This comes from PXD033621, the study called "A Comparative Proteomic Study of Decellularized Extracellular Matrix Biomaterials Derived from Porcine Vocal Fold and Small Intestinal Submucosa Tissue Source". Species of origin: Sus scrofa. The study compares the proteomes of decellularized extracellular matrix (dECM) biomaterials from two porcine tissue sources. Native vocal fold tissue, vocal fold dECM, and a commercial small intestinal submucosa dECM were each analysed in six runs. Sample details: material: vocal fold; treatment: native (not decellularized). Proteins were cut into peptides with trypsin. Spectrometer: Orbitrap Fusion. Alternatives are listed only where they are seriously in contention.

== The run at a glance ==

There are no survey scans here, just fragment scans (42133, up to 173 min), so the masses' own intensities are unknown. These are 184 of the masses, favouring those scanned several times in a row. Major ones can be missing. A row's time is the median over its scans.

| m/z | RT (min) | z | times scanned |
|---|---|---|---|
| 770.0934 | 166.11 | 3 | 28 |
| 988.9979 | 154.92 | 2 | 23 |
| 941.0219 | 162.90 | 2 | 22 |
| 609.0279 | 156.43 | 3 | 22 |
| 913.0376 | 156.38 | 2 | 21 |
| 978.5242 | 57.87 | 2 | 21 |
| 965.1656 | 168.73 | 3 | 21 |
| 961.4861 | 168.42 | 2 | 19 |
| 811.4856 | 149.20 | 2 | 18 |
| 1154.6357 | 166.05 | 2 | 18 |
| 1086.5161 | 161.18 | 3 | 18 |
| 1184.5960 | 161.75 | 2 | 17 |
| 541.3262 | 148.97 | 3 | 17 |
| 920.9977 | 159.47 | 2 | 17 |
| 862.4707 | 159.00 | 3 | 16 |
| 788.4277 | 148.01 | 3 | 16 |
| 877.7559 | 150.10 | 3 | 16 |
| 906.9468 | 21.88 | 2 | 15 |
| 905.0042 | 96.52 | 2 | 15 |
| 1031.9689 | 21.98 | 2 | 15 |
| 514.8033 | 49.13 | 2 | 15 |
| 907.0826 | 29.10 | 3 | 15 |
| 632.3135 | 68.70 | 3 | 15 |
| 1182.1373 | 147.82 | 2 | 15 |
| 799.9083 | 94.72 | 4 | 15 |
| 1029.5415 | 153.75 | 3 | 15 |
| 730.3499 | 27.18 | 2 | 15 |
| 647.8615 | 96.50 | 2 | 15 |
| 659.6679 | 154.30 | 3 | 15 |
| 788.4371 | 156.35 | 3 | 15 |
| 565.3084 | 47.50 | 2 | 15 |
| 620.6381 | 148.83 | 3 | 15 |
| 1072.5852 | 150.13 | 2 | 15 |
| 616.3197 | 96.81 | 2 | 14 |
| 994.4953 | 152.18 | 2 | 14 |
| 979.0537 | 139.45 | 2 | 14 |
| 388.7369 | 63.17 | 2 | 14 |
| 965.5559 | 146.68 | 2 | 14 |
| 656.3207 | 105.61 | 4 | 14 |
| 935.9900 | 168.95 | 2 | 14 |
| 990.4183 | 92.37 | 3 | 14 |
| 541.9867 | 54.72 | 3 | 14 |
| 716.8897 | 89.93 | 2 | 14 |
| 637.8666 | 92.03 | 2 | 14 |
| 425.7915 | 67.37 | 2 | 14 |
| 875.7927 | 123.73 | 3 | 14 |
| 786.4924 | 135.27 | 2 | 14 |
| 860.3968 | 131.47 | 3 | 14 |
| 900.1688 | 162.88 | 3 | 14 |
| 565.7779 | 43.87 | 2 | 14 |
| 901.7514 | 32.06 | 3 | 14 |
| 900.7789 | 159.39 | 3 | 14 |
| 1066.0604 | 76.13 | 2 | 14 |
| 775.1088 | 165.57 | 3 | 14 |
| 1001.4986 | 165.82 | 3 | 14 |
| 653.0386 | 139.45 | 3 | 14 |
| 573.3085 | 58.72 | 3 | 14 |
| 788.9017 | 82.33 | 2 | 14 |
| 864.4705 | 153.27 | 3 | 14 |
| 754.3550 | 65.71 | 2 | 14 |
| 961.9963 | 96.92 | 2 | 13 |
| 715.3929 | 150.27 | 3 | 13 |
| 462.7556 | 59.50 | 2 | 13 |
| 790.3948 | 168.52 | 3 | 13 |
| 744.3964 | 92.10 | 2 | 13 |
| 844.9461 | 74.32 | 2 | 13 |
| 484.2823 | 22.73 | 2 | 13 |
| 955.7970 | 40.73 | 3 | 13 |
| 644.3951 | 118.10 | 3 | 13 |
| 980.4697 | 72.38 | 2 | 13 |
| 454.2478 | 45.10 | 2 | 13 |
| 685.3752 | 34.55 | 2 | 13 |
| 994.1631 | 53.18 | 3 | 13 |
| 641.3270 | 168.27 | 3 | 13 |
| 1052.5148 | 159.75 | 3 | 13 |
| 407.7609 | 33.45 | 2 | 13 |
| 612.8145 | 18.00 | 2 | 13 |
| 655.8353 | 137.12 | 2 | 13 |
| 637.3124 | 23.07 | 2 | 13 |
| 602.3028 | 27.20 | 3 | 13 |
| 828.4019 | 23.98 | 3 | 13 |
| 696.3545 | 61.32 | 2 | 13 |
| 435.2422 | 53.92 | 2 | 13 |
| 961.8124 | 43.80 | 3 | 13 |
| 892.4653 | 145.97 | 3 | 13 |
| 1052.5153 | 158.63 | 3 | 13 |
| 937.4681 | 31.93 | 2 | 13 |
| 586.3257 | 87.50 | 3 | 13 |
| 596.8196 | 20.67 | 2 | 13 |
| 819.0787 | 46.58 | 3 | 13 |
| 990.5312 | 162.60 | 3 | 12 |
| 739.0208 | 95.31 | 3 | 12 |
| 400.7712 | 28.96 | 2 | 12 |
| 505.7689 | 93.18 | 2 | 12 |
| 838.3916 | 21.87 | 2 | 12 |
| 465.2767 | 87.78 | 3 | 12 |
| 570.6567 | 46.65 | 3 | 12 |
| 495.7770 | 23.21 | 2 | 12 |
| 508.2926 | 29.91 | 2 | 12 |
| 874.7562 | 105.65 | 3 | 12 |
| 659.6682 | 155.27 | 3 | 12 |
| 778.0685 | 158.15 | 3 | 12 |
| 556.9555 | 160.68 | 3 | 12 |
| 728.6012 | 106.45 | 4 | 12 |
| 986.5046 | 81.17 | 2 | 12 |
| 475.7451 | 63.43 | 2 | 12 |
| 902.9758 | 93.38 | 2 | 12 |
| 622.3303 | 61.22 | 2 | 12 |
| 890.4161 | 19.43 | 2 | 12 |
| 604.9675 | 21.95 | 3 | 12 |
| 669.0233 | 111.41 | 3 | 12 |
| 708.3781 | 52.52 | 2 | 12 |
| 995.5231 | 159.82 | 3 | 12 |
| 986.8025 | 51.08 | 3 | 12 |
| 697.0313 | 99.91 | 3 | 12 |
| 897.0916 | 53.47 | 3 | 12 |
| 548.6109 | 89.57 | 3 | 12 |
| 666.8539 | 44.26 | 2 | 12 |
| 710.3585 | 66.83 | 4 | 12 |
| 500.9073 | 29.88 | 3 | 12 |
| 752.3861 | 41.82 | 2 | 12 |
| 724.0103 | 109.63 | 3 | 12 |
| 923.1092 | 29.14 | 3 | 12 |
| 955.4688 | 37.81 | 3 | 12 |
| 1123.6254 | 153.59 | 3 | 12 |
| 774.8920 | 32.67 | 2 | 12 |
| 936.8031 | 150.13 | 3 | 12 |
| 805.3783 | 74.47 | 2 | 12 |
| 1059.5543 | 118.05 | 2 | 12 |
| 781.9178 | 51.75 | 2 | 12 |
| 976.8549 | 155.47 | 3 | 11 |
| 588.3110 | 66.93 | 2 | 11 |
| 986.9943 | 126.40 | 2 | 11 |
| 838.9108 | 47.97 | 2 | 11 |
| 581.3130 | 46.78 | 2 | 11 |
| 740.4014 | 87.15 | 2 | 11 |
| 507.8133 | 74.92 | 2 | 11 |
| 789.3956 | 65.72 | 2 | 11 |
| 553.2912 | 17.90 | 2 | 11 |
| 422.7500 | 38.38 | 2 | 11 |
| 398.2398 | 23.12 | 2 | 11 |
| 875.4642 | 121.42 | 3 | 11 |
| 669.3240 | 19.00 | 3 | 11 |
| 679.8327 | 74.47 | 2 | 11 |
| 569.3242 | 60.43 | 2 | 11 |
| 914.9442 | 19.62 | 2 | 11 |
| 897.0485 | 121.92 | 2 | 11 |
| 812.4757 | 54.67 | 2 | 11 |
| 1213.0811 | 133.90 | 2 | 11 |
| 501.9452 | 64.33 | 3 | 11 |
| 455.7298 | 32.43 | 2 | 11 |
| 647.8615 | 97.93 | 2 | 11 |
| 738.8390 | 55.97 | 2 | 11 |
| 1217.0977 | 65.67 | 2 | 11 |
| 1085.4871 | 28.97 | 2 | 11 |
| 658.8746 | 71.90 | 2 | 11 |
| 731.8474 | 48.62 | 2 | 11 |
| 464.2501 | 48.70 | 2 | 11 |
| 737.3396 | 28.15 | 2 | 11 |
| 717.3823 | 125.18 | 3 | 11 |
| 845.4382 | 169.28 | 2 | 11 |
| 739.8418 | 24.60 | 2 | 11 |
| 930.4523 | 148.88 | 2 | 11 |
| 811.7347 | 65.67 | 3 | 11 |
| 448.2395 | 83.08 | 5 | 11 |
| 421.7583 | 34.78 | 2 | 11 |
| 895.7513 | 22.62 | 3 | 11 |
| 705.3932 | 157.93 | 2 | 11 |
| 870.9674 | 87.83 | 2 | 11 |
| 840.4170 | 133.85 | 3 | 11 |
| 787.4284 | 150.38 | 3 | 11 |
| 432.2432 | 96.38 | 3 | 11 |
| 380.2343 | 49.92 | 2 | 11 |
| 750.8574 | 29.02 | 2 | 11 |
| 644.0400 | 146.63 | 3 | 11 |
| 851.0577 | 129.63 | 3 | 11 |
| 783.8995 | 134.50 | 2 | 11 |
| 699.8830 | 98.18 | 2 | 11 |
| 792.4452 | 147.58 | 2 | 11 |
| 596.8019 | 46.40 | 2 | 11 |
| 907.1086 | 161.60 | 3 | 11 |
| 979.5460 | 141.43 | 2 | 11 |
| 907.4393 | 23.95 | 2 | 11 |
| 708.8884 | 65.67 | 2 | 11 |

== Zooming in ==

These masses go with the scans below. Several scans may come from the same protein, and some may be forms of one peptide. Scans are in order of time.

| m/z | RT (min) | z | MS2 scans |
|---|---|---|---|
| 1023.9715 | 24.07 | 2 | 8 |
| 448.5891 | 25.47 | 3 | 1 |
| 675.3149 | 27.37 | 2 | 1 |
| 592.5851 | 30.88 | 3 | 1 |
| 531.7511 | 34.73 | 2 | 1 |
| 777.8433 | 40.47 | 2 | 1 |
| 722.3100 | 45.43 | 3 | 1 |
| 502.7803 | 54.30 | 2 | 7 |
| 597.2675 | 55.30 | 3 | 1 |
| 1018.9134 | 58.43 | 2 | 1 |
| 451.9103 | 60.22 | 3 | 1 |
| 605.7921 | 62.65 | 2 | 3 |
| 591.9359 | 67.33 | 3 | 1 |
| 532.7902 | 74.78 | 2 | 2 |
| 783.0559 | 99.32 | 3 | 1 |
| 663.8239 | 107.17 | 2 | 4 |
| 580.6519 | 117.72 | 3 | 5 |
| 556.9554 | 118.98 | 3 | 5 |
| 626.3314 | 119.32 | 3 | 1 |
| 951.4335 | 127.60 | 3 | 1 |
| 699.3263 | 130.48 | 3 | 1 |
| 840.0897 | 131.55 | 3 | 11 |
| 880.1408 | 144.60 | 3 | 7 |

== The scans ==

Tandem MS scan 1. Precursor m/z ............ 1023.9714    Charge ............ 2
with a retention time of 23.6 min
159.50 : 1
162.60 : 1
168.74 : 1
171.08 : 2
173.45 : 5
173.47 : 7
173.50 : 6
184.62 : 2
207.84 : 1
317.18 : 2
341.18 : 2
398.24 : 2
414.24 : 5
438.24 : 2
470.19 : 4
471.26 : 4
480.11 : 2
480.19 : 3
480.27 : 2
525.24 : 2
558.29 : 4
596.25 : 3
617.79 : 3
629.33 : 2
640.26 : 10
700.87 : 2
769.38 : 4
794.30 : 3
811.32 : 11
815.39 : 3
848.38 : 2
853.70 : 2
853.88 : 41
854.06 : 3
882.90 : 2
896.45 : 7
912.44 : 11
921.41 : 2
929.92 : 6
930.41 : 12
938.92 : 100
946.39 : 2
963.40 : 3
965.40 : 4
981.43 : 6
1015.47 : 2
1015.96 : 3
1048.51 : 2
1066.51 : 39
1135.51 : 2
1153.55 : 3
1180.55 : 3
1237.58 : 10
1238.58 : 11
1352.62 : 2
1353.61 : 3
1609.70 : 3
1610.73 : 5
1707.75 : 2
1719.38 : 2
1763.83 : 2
Suggested sequence: MTLC(cm)WSLSAVSATDSPYR with an M+1 precursor [tentative, 40%]
Fragment ions:
mz,ion
1066.51,y10
1153.55,y11 +S
1237.58,b11
1048.51,y10-18
1238.58,b11+i

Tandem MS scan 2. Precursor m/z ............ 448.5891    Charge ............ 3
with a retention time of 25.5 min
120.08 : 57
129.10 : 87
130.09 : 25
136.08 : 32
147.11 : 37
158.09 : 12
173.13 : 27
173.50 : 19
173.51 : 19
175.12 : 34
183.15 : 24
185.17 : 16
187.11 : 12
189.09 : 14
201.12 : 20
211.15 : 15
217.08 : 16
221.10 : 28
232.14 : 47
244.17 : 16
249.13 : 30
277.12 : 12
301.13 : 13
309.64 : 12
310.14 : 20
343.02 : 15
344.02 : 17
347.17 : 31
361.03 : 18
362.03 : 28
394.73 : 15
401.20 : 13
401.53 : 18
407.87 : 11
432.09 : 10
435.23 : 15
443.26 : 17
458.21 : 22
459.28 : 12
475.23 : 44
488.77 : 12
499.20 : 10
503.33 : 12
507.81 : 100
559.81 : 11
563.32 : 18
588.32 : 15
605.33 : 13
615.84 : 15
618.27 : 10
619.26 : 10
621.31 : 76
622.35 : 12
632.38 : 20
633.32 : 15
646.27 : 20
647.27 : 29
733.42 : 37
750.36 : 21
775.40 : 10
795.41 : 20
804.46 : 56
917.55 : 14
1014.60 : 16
Suggested sequence: ISEPLATETVRK [firm, 99%]
Fragment ions:
mz,ion
147.11,y1 +K
503.33,y4 +TVR
632.38,y5 +E
733.42,y6 +T
804.46,y7 +A
917.55,y8 +L
459.28,y8^2
1014.60,y9 +P
507.81,y9^2
615.84,y11^2 +SE
201.12,b2 +IS
129.10,y1-18
130.09,y1-17
563.32,y10-18^2
173.13,a2

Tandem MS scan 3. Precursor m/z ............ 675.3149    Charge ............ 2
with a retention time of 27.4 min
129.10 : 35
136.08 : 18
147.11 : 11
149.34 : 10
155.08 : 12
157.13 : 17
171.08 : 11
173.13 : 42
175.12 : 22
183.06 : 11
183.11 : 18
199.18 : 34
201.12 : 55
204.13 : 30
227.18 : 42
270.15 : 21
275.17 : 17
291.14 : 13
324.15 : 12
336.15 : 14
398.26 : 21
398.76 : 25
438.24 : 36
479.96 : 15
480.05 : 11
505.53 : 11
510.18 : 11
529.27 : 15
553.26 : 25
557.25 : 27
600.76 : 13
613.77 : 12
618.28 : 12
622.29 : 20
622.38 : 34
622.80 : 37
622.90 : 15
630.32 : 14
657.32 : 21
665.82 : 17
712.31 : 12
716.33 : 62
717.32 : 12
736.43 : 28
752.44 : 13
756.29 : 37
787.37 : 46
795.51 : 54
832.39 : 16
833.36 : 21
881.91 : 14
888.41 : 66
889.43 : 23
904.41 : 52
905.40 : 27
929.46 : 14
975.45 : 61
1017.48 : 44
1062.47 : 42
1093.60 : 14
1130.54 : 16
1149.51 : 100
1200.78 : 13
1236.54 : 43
Suggested sequence: LSSSSTAYDYAGK [firm, 99%]
Fragment ions:
mz,ion
147.11,y1 +K
204.13,y2 +G
275.17,y3 +A
438.24,y4 +Y
553.26,y5 +D
716.33,y6 +Y
787.37,y7 +A
888.41,y8 +T
975.45,y9 +S
1062.47,y10 +S
1149.51,y11 +S
1236.54,y12 +S
201.12,b2 +LS
129.10,y1-18
183.11,b2-18
270.15,b3-18
173.13,a2
336.15,int. TAY
136.08,immonium Y

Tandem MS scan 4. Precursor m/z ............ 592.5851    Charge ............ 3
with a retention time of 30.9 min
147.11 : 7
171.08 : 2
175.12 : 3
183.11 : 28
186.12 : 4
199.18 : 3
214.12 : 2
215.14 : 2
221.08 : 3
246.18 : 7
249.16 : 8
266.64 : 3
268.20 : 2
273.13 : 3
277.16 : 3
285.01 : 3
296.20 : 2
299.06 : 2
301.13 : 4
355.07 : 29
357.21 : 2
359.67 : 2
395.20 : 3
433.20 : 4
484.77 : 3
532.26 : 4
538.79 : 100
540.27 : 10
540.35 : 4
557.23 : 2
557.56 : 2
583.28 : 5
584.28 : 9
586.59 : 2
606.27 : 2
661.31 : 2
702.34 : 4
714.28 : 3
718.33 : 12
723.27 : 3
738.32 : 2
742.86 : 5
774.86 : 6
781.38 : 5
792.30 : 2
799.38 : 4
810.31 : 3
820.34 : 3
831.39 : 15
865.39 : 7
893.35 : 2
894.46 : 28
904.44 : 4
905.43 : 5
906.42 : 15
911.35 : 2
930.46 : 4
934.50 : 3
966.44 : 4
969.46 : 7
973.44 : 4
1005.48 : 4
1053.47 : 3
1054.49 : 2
Suggested sequence: HYDGSYSTFGEHYGR [firm, 99%]
Fragment ions:
mz,ion
175.12,y1 +R
395.20,y3 +YG
532.26,y4 +H
266.64,y4^2
661.31,y5 +E
718.33,y6 +G
359.67,y6^2
865.39,y7 +F
433.20,y7^2
966.44,y8 +T
1053.47,y9 +S
301.13,b2 +HY
723.27,b6
810.31,b7 +S
911.35,b8 +T
792.30,b7-18
893.35,b8-18
273.13,a2

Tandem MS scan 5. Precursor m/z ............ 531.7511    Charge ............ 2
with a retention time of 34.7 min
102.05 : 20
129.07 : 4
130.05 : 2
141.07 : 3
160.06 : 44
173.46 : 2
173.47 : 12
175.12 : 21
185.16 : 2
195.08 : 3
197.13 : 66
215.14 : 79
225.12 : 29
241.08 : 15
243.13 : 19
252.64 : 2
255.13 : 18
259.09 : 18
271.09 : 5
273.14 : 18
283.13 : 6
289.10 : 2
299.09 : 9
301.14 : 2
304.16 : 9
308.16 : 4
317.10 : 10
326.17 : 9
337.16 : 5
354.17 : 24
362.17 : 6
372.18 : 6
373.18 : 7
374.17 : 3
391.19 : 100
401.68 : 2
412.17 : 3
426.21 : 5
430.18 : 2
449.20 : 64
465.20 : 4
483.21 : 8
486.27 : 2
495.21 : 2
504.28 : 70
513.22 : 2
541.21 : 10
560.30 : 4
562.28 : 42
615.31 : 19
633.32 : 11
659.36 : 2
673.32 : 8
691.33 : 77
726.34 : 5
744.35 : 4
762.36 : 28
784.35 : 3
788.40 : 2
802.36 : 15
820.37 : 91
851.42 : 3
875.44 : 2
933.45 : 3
Suggested sequence: unidentified

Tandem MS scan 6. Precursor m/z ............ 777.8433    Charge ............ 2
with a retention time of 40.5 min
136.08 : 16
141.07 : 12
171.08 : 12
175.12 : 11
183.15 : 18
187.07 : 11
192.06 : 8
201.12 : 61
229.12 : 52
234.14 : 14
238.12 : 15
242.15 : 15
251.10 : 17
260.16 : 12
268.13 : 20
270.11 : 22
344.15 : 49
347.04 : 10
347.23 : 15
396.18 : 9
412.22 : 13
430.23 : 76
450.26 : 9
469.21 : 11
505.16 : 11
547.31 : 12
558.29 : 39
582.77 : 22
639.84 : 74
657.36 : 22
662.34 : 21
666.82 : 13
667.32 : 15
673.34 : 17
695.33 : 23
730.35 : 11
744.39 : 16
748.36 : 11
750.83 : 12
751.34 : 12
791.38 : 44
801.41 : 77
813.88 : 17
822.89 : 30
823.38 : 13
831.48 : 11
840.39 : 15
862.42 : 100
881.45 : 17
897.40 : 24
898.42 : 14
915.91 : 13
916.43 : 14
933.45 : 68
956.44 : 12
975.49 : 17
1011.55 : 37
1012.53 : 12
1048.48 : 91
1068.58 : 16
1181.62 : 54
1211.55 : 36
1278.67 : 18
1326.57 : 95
Suggested sequence: VEDYDAAEDAELSK [firm, 99%]
Fragment ions:
mz,ion
234.14,y2 +SK
347.23,y3 +L
547.31,y5 +AE
662.34,y6 +D
791.38,y7 +E
862.42,y8 +A
933.45,y9 +A
1048.48,y10 +D
1211.55,y11 +Y
1326.57,y12 +D
229.12,b2 +VE
344.15,b3 +D
916.43,y9-17
201.12,a2
187.07,int. DA
136.08,immonium Y

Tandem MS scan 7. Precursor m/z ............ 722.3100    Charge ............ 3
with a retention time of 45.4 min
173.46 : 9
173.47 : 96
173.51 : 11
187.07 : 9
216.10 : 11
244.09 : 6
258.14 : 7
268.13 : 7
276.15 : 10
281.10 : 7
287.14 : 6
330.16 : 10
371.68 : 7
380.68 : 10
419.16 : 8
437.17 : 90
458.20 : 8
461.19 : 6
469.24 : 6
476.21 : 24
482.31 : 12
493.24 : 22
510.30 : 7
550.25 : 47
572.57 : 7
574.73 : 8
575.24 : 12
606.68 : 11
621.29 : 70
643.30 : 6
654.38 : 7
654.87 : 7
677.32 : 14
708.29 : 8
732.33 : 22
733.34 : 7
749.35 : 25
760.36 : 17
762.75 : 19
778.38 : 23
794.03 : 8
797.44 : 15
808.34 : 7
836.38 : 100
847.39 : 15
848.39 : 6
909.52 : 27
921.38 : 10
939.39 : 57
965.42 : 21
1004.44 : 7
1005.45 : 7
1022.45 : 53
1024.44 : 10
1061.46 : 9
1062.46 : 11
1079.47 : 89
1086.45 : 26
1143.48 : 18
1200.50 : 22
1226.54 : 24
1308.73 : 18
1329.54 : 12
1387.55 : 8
Suggested sequence: KYSNPSTC(cm)FGGESQAIC(cm)EK [firm, 99%]
Fragment ions:
mz,ion
276.15,y2 +EK
437.17,y3 +C(cm)
550.25,y4 +I
621.29,y5 +A
749.35,y6 +Q
836.38,y7 +S
965.42,y8 +E
1022.45,y9 +G
1079.47,y10 +G
1226.54,y11 +F
1387.55,y12 +C(cm)
493.24,b4
677.32,b6 +PS
778.38,b7 +T
939.39,b8 +C(cm)
1086.45,b9 +F
1143.48,b10 +G
1200.50,b11 +G
1329.54,b12 +E
808.34,b15^2 +SQA
258.14,y2-18
419.16,y3-18
732.33,y6-17
1004.44,y9-18
1061.46,y10-18
476.21,b4-17
287.14,b5-17^2
330.16,b6-18^2
760.36,b7-18
380.68,b7-18^2
921.38,b8-18
461.19,b8-18^2
187.07,int. GE
216.10,int. SQ
244.09,int. GGE
1005.45,y9-18+i
1062.46,y10-18+i

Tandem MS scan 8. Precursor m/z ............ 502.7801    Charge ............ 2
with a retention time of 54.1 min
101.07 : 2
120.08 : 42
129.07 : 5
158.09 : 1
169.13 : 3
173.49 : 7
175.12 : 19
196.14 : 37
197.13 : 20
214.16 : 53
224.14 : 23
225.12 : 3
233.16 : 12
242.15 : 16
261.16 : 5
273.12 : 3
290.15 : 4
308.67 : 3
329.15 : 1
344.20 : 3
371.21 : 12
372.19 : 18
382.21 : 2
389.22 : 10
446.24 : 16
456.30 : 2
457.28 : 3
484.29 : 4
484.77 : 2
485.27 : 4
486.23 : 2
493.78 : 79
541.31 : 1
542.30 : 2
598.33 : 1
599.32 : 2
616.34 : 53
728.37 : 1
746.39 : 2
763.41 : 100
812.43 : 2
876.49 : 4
Suggested sequence: QIFLGGVDR [firm, 99%]
Fragment ions:
mz,ion
175.12,y1 +R
290.15,y2 +D
446.24,y4 +GV
308.67,y6^2 +LG
763.41,y7 +F
382.21,y7^2
876.49,y8 +I
242.15,b2 +QI
389.22,b3 +F
616.34,b6 +LGG
158.09,y1-17
273.12,y2-17
486.23,y5-17
746.39,y7-17
224.14,b2-18
225.12,b2-17
371.21,b3-18
372.19,b3-17
484.29,b4-18
485.27,b4-17
541.31,b5-18
542.30,b5-17
598.33,b6-18
599.32,b6-17
812.43,b8-18
101.07,a1
214.16,a2
493.78,p-18^2
233.16,int. IF-28
261.16,int. IF
329.15,int. GGVD
120.08,immonium F

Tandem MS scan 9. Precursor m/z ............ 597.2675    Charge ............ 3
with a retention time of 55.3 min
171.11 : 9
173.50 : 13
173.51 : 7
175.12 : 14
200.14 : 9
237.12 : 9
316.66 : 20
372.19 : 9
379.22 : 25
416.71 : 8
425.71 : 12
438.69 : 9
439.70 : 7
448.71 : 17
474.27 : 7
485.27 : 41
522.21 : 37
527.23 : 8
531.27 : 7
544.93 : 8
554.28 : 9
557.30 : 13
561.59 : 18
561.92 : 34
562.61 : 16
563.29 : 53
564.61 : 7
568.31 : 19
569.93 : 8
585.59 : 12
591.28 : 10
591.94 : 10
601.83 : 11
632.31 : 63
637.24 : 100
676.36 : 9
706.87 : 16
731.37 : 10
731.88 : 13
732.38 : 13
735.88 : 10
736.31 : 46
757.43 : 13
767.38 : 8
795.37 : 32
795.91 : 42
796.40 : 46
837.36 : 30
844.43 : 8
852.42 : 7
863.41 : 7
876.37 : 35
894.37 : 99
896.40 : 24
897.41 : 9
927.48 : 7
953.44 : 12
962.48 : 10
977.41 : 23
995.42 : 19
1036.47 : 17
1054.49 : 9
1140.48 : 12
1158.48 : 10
Suggested sequence: KGADIM(ox)YTGTVDC(cm)WR [firm, 99%]
Fragment ions:
mz,ion
175.12,y1 +R
522.21,y3 +C(cm)W
637.24,y4 +D
736.31,y5 +V
837.36,y6 +T
894.37,y7 +G
995.42,y8 +T
1158.48,y9 +Y
372.19,b4
485.27,b5 +I
632.31,b6 +M(ox)
316.66,b6^2
795.37,b7 +Y
448.71,b8^2 +T
953.44,b9 +G
1054.49,b10 +T
876.37,y7-18
438.69,y7-18^2
977.41,y8-18
1140.48,y9-18
568.31,b6-64
731.37,b7-64
439.70,b8-18^2
1036.47,b10-18

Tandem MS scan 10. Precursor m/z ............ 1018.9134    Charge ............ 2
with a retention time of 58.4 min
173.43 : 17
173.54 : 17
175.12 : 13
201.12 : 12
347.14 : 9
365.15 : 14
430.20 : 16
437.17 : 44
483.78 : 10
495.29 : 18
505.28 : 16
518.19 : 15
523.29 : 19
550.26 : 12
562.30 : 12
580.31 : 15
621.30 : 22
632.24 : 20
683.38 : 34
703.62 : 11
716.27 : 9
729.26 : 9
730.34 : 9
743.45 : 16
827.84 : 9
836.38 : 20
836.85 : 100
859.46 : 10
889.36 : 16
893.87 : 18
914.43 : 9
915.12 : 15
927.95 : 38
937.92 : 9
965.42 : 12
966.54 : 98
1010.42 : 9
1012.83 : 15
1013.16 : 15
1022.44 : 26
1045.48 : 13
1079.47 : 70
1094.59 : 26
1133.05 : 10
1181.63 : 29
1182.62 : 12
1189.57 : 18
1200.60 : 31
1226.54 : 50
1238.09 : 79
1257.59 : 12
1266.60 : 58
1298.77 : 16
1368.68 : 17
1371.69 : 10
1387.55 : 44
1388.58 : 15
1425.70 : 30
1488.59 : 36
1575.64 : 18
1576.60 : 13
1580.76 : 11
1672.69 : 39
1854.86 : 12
Compared with scan 7, this peptide measures about 128.10 Da lighter. Recurring here: scan 7's y4, y5, y7, y8, y9, y10, y11 and y12. Shifted by that mass: that scan's b4 to 365.15 (b3 here).
Suggested sequence: YSNPSTC(cm)FGGESQAIC(cm)EK [firm, 99%]
Fragment ions:
mz,ion
437.17,y3 +C(cm)EK
550.26,y4 +I
621.30,y5 +A
836.38,y7 +SQ
965.42,y8 +E
1022.44,y9 +G
1079.47,y10 +G
1226.54,y11 +F
1387.55,y12 +C(cm)
1488.59,y13 +T
1575.64,y14 +S
1672.69,y15 +P
836.85,y15^2
893.87,y16^2 +N
365.15,b3 +YSN
827.84,y15-18^2
347.14,b3-18

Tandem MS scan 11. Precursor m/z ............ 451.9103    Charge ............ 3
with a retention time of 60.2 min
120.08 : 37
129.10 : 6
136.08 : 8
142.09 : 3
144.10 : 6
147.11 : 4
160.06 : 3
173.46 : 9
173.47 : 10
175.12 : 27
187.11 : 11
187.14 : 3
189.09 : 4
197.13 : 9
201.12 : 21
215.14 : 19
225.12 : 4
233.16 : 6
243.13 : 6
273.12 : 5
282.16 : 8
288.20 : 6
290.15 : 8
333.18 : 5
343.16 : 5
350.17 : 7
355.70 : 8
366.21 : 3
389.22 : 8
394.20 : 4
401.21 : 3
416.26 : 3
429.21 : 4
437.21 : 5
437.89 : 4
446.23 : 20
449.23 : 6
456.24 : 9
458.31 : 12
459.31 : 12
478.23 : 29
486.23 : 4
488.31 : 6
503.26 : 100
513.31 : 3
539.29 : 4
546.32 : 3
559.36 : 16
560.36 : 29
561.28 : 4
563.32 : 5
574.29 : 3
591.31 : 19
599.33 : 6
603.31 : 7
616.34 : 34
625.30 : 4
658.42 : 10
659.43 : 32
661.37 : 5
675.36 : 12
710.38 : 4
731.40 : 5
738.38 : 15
Relative to scan 8, this peptide measures about 349.16 Da heavier. Shared peaks include that scan's y1, y2 and y4. Moved by the same mass: scan 8's b2 to 591.31 (b4 here), b3 to 738.38 (b5 here).
Suggested sequence: YK(cm)QIFLGGVDR [fair, 75%]
Fragment ions:
mz,ion
175.12,y1 +R
290.15,y2 +D
389.22,y3 +V
446.23,y4 +G
503.26,y5 +G
616.34,y6 +L
350.17,b2 +YK(cm)
478.23,b3 +Q
591.31,b4 +I
738.38,b5 +F
273.12,y2-17
429.21,y4-17
486.23,y5-17
574.29,b4-17
563.32,a4
710.38,a5
120.08,immonium F
136.08,immonium Y

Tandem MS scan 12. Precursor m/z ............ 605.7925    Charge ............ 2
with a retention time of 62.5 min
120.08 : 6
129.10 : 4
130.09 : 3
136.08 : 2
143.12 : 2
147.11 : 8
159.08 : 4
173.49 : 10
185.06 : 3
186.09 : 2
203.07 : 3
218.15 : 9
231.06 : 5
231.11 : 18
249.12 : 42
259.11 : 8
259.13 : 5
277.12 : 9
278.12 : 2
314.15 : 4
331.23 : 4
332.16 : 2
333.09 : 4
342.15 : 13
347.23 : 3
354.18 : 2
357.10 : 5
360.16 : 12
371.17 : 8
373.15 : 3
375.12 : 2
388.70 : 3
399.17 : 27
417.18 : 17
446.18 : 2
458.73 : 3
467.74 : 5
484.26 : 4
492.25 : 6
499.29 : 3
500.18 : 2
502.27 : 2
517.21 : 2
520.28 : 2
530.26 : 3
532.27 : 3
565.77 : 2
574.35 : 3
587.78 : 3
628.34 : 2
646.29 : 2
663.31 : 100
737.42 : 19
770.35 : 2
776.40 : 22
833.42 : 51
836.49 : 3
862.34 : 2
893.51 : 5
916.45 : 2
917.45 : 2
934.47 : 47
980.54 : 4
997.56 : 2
Suggested sequence: EFTGLGNC(cm)LAK [firm, 99%]
Fragment ions:
mz,ion
147.11,y1 +K
218.15,y2 +A
331.23,y3 +L
492.25,y4 +C(cm)
663.31,y6 +GN
332.16,y6^2
776.40,y7 +L
388.70,y7^2
833.42,y8 +G
934.47,y9 +T
467.74,y9^2
277.12,b2 +EF
129.10,y1-18
130.09,y1-17
646.29,y6-17
916.45,y9-18
917.45,y9-17
458.73,y9-18^2
532.27,y10-18^2
259.11,b2-18
360.16,b3-18
417.18,b4-18
530.26,b5-18
862.34,b8-18
249.12,a2
159.08,int. TG
333.09,int. GNC(cm)
120.08,immonium F
Likely also present: DDSGVYNISLK, charge 2, m/z 605.80; its peaks: b2 231.06, y3 347.23, b4 375.12, y6 737.42, y7 836.49, y8 893.51, y9 980.54

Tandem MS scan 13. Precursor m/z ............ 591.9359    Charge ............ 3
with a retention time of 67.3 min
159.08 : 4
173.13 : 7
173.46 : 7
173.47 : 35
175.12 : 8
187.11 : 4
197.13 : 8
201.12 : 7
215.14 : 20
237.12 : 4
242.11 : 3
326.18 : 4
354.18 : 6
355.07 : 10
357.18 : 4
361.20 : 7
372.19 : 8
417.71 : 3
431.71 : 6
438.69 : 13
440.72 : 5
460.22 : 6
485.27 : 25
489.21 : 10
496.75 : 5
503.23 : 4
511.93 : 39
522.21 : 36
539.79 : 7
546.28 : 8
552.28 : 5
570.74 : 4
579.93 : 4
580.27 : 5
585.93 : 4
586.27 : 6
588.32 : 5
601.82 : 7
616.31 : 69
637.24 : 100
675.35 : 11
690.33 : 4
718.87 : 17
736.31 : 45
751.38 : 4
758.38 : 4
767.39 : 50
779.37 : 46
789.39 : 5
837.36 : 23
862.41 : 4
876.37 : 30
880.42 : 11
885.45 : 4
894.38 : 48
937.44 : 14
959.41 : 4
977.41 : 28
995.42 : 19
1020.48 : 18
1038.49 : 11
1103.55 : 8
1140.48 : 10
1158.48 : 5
Relative to scan 9, the neutral mass is about 15.99 Da lighter. Shared peaks include scan 9's y1, y3, y4, y5, y6, y7, y8 and y9. Moved by the same mass, divided by the ion's charge: that scan's b6 to 616.31, b7 to 779.37, b8^2 to 440.72, b9 to 937.44, b10 to 1038.49.
Suggested sequence: KGADIMYTGTVDC(cm)WR [firm, 99%]
Fragment ions:
mz,ion
175.12,y1 +R
361.20,y2 +W
522.21,y3 +C(cm)
637.24,y4 +D
736.31,y5 +V
837.36,y6 +T
894.38,y7 +G
995.42,y8 +T
1158.48,y9 +Y
372.19,b4
485.27,b5 +I
616.31,b6 +M
779.37,b7 +Y
880.42,b8 +T
440.72,b8^2
937.44,b9 +G
1038.49,b10 +T
876.37,y7-18
438.69,y7-18^2
977.41,y8-18
489.21,y8-18^2
1140.48,y9-18
570.74,y9-18^2
354.18,b4-18
862.41,b8-18
431.71,b8-18^2
460.22,b9-18^2
1020.48,b10-18
588.32,a6
751.38,a7
585.93,p-18^3
586.27,p-17^3
159.08,int. TG
173.13,int. TV-28
201.12,int. TV
357.18,int. GADI

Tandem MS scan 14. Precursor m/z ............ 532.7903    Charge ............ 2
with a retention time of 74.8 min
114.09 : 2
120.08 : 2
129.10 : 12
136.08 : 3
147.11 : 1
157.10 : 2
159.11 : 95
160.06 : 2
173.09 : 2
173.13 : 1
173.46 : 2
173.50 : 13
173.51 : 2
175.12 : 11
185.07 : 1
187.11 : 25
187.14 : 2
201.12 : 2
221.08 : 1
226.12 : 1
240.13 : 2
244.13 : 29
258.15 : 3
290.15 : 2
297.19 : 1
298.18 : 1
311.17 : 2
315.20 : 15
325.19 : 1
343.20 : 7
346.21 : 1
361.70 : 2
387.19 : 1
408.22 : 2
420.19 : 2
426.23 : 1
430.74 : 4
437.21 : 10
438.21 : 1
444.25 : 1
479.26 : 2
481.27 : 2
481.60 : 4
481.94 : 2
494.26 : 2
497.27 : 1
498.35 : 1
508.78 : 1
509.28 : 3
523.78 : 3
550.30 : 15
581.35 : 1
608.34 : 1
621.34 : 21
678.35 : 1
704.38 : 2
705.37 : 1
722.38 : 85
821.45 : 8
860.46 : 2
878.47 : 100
Suggested sequence: SVGVTALFDR [firm, 99%]
Fragment ions:
mz,ion
175.12,y1 +R
290.15,y2 +D
437.21,y3 +F
550.30,y4 +L
621.34,y5 +A
311.17,y5^2
722.38,y6 +T
361.70,y6^2
821.45,y7 +V
878.47,y8 +G
187.11,b2 +SV
244.13,b3 +G
343.20,b4 +V
444.25,b5 +T
420.19,y3-17
860.46,y8-18
430.74,y8-18^2
226.12,b3-18
325.19,b4-18
426.23,b5-18
497.27,b6-18
159.11,a2
315.20,a4
523.78,p-18^2
129.10,int. VG-28
157.10,int. VG
173.09,int. TA
173.13,int. VT-28
201.12,int. VT
240.13,int. GVT-18
258.15,int. GVT
120.08,immonium F

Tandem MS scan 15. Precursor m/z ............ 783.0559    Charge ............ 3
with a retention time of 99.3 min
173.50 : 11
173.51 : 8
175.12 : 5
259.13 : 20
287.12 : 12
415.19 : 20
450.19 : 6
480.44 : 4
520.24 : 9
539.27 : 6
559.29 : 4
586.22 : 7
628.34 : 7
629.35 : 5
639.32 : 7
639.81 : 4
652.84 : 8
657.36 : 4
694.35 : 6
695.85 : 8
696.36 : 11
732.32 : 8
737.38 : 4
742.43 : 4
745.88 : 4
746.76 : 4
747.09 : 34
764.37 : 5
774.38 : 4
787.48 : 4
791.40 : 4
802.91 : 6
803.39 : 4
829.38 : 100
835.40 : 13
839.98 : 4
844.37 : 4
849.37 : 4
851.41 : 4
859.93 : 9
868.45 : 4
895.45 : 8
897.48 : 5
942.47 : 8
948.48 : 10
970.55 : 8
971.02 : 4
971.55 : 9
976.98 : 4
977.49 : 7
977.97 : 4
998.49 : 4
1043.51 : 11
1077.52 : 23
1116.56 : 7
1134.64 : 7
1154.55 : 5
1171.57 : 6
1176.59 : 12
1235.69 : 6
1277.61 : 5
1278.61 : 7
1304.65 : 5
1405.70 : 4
Suggested sequence: KEDFPFALEVQTLPPTC(cm)EPK [firm, 99%]
Fragment ions:
mz,ion
732.32,y6
829.38,y7 +P
415.19,y7^2
942.47,y8 +L
1043.51,y9 +T
1171.57,y10 +Q
520.24,b4
764.37,b6 +PF
835.40,b7 +A
948.48,b8 +L
1077.52,b9 +E
539.27,b9^2
1176.59,b10 +V
1304.65,b11 +Q
1405.70,b12 +T
1154.55,y10-17
694.35,b12-18^2
586.22,int. PPTC(cm)E
657.36,int. PFALEV

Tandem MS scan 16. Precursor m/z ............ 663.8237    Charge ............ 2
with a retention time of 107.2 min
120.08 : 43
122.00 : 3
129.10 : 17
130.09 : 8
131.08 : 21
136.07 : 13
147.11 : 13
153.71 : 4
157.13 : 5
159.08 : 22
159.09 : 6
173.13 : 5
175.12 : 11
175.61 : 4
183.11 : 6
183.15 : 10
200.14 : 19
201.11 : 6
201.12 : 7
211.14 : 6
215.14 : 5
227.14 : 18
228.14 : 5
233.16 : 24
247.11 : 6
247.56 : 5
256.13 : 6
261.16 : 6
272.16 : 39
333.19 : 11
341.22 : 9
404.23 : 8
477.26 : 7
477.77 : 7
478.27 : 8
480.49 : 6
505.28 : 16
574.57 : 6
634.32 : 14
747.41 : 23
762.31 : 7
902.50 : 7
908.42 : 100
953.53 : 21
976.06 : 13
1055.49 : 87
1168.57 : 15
Suggested sequence: SALFC(cm)LETAWK [firm, 99%]
Fragment ions:
mz,ion
147.11,y1 +K
333.19,y2 +W
404.23,y3 +A
505.28,y4 +T
634.32,y5 +E
747.41,y6 +L
908.42,y7 +C(cm)
1055.49,y8 +F
1168.57,y9 +L
159.08,b2 +SA
272.16,b3 +L
129.10,y1-18
130.09,y1-17
131.08,a2
233.16,int. LF-28
261.16,int. LF
120.08,immonium F
159.09,immonium W

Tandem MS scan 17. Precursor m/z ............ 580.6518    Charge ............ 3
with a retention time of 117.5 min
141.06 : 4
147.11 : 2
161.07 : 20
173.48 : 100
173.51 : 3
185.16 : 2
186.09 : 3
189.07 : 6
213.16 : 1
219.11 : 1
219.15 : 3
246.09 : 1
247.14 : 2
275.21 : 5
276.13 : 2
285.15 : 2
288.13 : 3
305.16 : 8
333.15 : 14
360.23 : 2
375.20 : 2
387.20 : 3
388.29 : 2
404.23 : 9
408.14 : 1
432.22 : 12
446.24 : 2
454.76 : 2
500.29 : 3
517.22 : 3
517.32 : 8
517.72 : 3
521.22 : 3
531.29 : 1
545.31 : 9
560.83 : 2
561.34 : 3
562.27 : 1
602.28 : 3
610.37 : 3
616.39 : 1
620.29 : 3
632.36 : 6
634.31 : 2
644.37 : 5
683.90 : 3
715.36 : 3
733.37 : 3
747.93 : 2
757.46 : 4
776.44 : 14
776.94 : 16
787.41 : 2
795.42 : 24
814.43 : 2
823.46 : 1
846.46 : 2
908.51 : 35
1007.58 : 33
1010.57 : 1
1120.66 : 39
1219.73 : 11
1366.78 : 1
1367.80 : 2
Suggested sequence: GMGGAFVLVLYDELKK [tentative, 50%] / GMGGAFVLVLYDEIKK [tentative, 50%]
Leucine and isoleucine cannot be told apart here.
Fragment ions under the best match:
mz,ion
147.11,y1 +K
275.21,y2 +K
388.29,y3 +L
632.36,y5 +DE
795.42,y6 +Y
908.51,y7 +L
454.76,y7^2
1007.58,y8 +V
1120.66,y9 +L
560.83,y9^2
1219.73,y10 +V
610.37,y10^2
1366.78,y11 +F
683.90,y11^2
747.93,y13^2 +GA
776.44,y14^2 +G
189.07,b2 +GM
246.09,b3 +G
521.22,b6 +GAF
620.29,b7 +V
733.37,b8 +L
446.24,y7-17^2
602.28,b7-18
715.36,b8-18
814.43,b9-18
161.07,a2
185.16,int. VL-28
186.09,int. GGA
213.16,int. VL
219.11,int. AF
219.15,int. FV-28
247.14,int. FV
276.13,int. GAF
333.15,int. GGAF
360.23,int. FVL
375.20,int. GAFV
408.14,int. YDE
776.94,y14^2+i

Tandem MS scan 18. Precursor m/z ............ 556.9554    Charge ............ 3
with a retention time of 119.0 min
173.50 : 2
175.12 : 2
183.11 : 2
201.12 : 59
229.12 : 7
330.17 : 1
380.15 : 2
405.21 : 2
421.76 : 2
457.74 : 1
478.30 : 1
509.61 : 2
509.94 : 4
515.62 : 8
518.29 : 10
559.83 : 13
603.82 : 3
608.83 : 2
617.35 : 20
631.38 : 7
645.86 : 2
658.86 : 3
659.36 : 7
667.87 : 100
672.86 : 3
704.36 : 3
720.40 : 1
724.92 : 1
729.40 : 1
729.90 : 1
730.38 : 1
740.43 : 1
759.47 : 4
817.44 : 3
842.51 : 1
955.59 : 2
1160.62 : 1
Suggested sequence: unassigned

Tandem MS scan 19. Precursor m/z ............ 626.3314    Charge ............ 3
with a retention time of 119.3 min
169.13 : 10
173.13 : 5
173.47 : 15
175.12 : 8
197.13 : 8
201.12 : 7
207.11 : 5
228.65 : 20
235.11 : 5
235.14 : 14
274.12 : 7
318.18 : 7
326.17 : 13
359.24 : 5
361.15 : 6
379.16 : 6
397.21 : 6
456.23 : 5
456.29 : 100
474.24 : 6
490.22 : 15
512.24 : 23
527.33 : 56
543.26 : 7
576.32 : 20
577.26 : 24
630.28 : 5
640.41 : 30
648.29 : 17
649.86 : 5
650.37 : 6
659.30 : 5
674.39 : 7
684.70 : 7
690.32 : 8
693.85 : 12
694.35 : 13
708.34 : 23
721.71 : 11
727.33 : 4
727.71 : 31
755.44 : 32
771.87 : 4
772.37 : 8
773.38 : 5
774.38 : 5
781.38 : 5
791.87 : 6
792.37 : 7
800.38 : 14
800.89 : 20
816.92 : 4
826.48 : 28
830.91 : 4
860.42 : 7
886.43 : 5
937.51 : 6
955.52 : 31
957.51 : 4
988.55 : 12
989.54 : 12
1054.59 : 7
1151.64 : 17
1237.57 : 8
Suggested sequence: GSFSLSFPVEADLAPIAR [firm, 99%]
Fragment ions:
mz,ion
175.12,y1 +R
359.24,y3 +IA
456.29,y4 +P
228.65,y4^2
527.33,y5 +A
640.41,y6 +L
755.44,y7 +D
826.48,y8 +A
955.52,y9 +E
1054.59,y10 +V
1151.64,y11 +P
576.32,y11^2
649.86,y12^2 +F
379.16,b4
1237.57,b12
937.51,y9-18
274.12,b3-18
361.15,b4-18
474.24,b5-18
708.34,b7-18
169.13,int. PV-28
173.13,int. SL-28
197.13,int. PV
201.12,int. SL
207.11,int. SF-28
235.11,int. SF
326.17,int. PVE
397.21,int. PVEA
512.24,int. PVEAD

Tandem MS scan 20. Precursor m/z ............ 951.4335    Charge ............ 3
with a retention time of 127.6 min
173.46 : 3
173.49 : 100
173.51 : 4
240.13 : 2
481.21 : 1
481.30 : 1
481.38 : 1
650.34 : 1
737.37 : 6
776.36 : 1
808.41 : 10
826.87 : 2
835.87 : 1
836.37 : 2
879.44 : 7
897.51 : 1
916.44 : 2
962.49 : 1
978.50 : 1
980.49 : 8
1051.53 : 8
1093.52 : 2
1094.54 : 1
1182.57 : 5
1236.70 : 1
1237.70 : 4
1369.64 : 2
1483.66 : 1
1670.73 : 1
Suggested sequence: unassigned

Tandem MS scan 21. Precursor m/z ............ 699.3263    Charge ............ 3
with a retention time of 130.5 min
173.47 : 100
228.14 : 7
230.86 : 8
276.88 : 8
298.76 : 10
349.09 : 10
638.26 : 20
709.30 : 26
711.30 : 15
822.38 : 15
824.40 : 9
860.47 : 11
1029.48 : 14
Suggested sequence: GTLSVMEDIAQEIATC(cm)NSR [tentative, 60%]
Fragment ions:
mz,ion
638.26,y5
709.30,y6 +A
822.38,y7 +I

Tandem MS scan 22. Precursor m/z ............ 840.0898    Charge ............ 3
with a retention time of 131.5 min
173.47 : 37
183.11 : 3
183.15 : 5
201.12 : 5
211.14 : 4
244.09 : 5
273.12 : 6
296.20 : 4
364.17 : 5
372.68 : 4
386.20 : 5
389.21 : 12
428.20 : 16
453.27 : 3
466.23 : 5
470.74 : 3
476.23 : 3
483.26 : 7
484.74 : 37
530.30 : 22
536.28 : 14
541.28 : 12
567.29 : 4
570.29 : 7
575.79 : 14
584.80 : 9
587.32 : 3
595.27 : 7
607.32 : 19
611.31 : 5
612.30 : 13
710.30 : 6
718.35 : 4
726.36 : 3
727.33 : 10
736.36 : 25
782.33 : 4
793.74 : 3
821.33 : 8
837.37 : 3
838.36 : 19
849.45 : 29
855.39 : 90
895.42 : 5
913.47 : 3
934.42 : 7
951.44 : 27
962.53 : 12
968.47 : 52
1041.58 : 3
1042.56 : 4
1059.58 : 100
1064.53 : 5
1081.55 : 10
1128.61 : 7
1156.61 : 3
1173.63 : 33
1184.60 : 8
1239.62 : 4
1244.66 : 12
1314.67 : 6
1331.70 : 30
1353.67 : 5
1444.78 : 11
Suggested sequence: no reliable match

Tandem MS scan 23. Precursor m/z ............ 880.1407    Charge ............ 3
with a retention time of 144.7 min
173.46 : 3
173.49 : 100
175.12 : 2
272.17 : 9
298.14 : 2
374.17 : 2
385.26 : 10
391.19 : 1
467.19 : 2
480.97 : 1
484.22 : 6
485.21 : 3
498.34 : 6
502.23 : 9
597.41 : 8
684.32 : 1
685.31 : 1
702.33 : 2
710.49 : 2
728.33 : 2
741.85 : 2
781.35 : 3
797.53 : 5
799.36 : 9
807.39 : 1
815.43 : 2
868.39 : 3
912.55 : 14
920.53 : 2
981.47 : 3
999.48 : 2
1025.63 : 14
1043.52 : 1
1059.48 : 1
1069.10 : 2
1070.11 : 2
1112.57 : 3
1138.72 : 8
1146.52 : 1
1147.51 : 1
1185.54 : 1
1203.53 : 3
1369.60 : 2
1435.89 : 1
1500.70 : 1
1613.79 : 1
Suggested sequence: TGGSAQPEAPYSGPSLLIDSLVLLPR [firm, 99%]
Fragment ions:
mz,ion
175.12,y1 +R
272.17,y2 +P
385.26,y3 +L
498.34,y4 +L
597.41,y5 +V
710.49,y6 +L
797.53,y7 +S
912.55,y8 +D
1025.63,y9 +I
1138.72,y10 +L
1435.89,y13 +PSL
920.53,y17^2
1069.10,y20^2 +PEA
374.17,b5
502.23,b6 +Q
728.33,b8 +PE
799.36,b9 +A
1059.48,b11 +PY
1146.52,b12 +S
1203.53,b13 +G
1500.70,b16 +PSL
1613.79,b17 +L
484.22,b6-18
781.35,b9-18
1369.60,b15-18
298.14,int. PEA
1147.51,b12+i

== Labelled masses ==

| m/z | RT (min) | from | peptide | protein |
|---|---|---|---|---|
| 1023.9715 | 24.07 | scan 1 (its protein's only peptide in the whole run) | MTLC(cm)WSLSAVSATDSPYR with an M+1 precursor (only a guess) | Phosphoserine aminotransferase (A0A480X8D9), if the peptide is right (rests on one peptide) |
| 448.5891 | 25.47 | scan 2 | ISEPLATETVRK | A2M |
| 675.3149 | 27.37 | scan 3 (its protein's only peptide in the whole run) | LSSSSTAYDYAGK | COX7A2L (rests on one peptide) |
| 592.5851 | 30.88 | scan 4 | HYDGSYSTFGEHYGR | A2M |
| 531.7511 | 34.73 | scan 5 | unknown | - |
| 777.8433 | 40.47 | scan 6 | VEDYDAAEDAELSK | BCAM |
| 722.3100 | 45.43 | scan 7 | KYSNPSTC(cm)FGGESQAIC(cm)EK | A2M |
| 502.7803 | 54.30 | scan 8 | QIFLGGVDR | SLC25A4 |
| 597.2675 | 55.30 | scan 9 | KGADIM(ox)YTGTVDC(cm)WR | SLC25A4 |
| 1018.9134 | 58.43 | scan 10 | YSNPSTC(cm)FGGESQAIC(cm)EK | A2M |
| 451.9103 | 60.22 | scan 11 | YK(cm)QIFLGGVDR (uncertain) | SLC25A4, if the peptide is right |
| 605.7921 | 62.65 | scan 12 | EFTGLGNC(cm)LAK | SLC25A4 |
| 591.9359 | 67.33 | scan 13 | KGADIMYTGTVDC(cm)WR | SLC25A4 |
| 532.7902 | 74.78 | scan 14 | SVGVTALFDR | SERPIND1 |
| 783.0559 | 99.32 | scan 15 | KEDFPFALEVQTLPPTC(cm)EPK | A2M |
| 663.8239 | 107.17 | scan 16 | SALFC(cm)LETAWK | A2M |
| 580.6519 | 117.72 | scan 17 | GMGGAFVLVLYDELKK (I or L uncertain) | SLC25A4 |
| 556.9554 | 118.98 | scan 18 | unknown | - |
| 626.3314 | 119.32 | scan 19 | GSFSLSFPVEADLAPIAR | A2M |
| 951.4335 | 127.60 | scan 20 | unknown | - |
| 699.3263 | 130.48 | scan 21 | GTLSVMEDIAQEIATC(cm)NSR (uncertain) | BCAM, if the peptide is right |
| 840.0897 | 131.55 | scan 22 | unknown | - |
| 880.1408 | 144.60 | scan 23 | TGGSAQPEAPYSGPSLLIDSLVLLPR | LAMB2 |

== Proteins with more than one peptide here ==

- Scans 2, 4, 7, 10, 15, 16 and 19: 7 peptides of Alpha-2-macroglobulin (A2M, A0A8D1N1B1). These scans cover residues 319-337, 570-587, 775-786, 1073-1087, 1176-1186 and 1389-1408 of its 1526 residues.
- Scans 8, 9, 12, 13 and 17: 4 peptides of ADP/ATP translocase (SLC25A4, A0A4X1VRN7). These scans cover residues 97-105, 153-163, 245-259 and 281-296 of its 298 residues. Scan 11 may belong here too.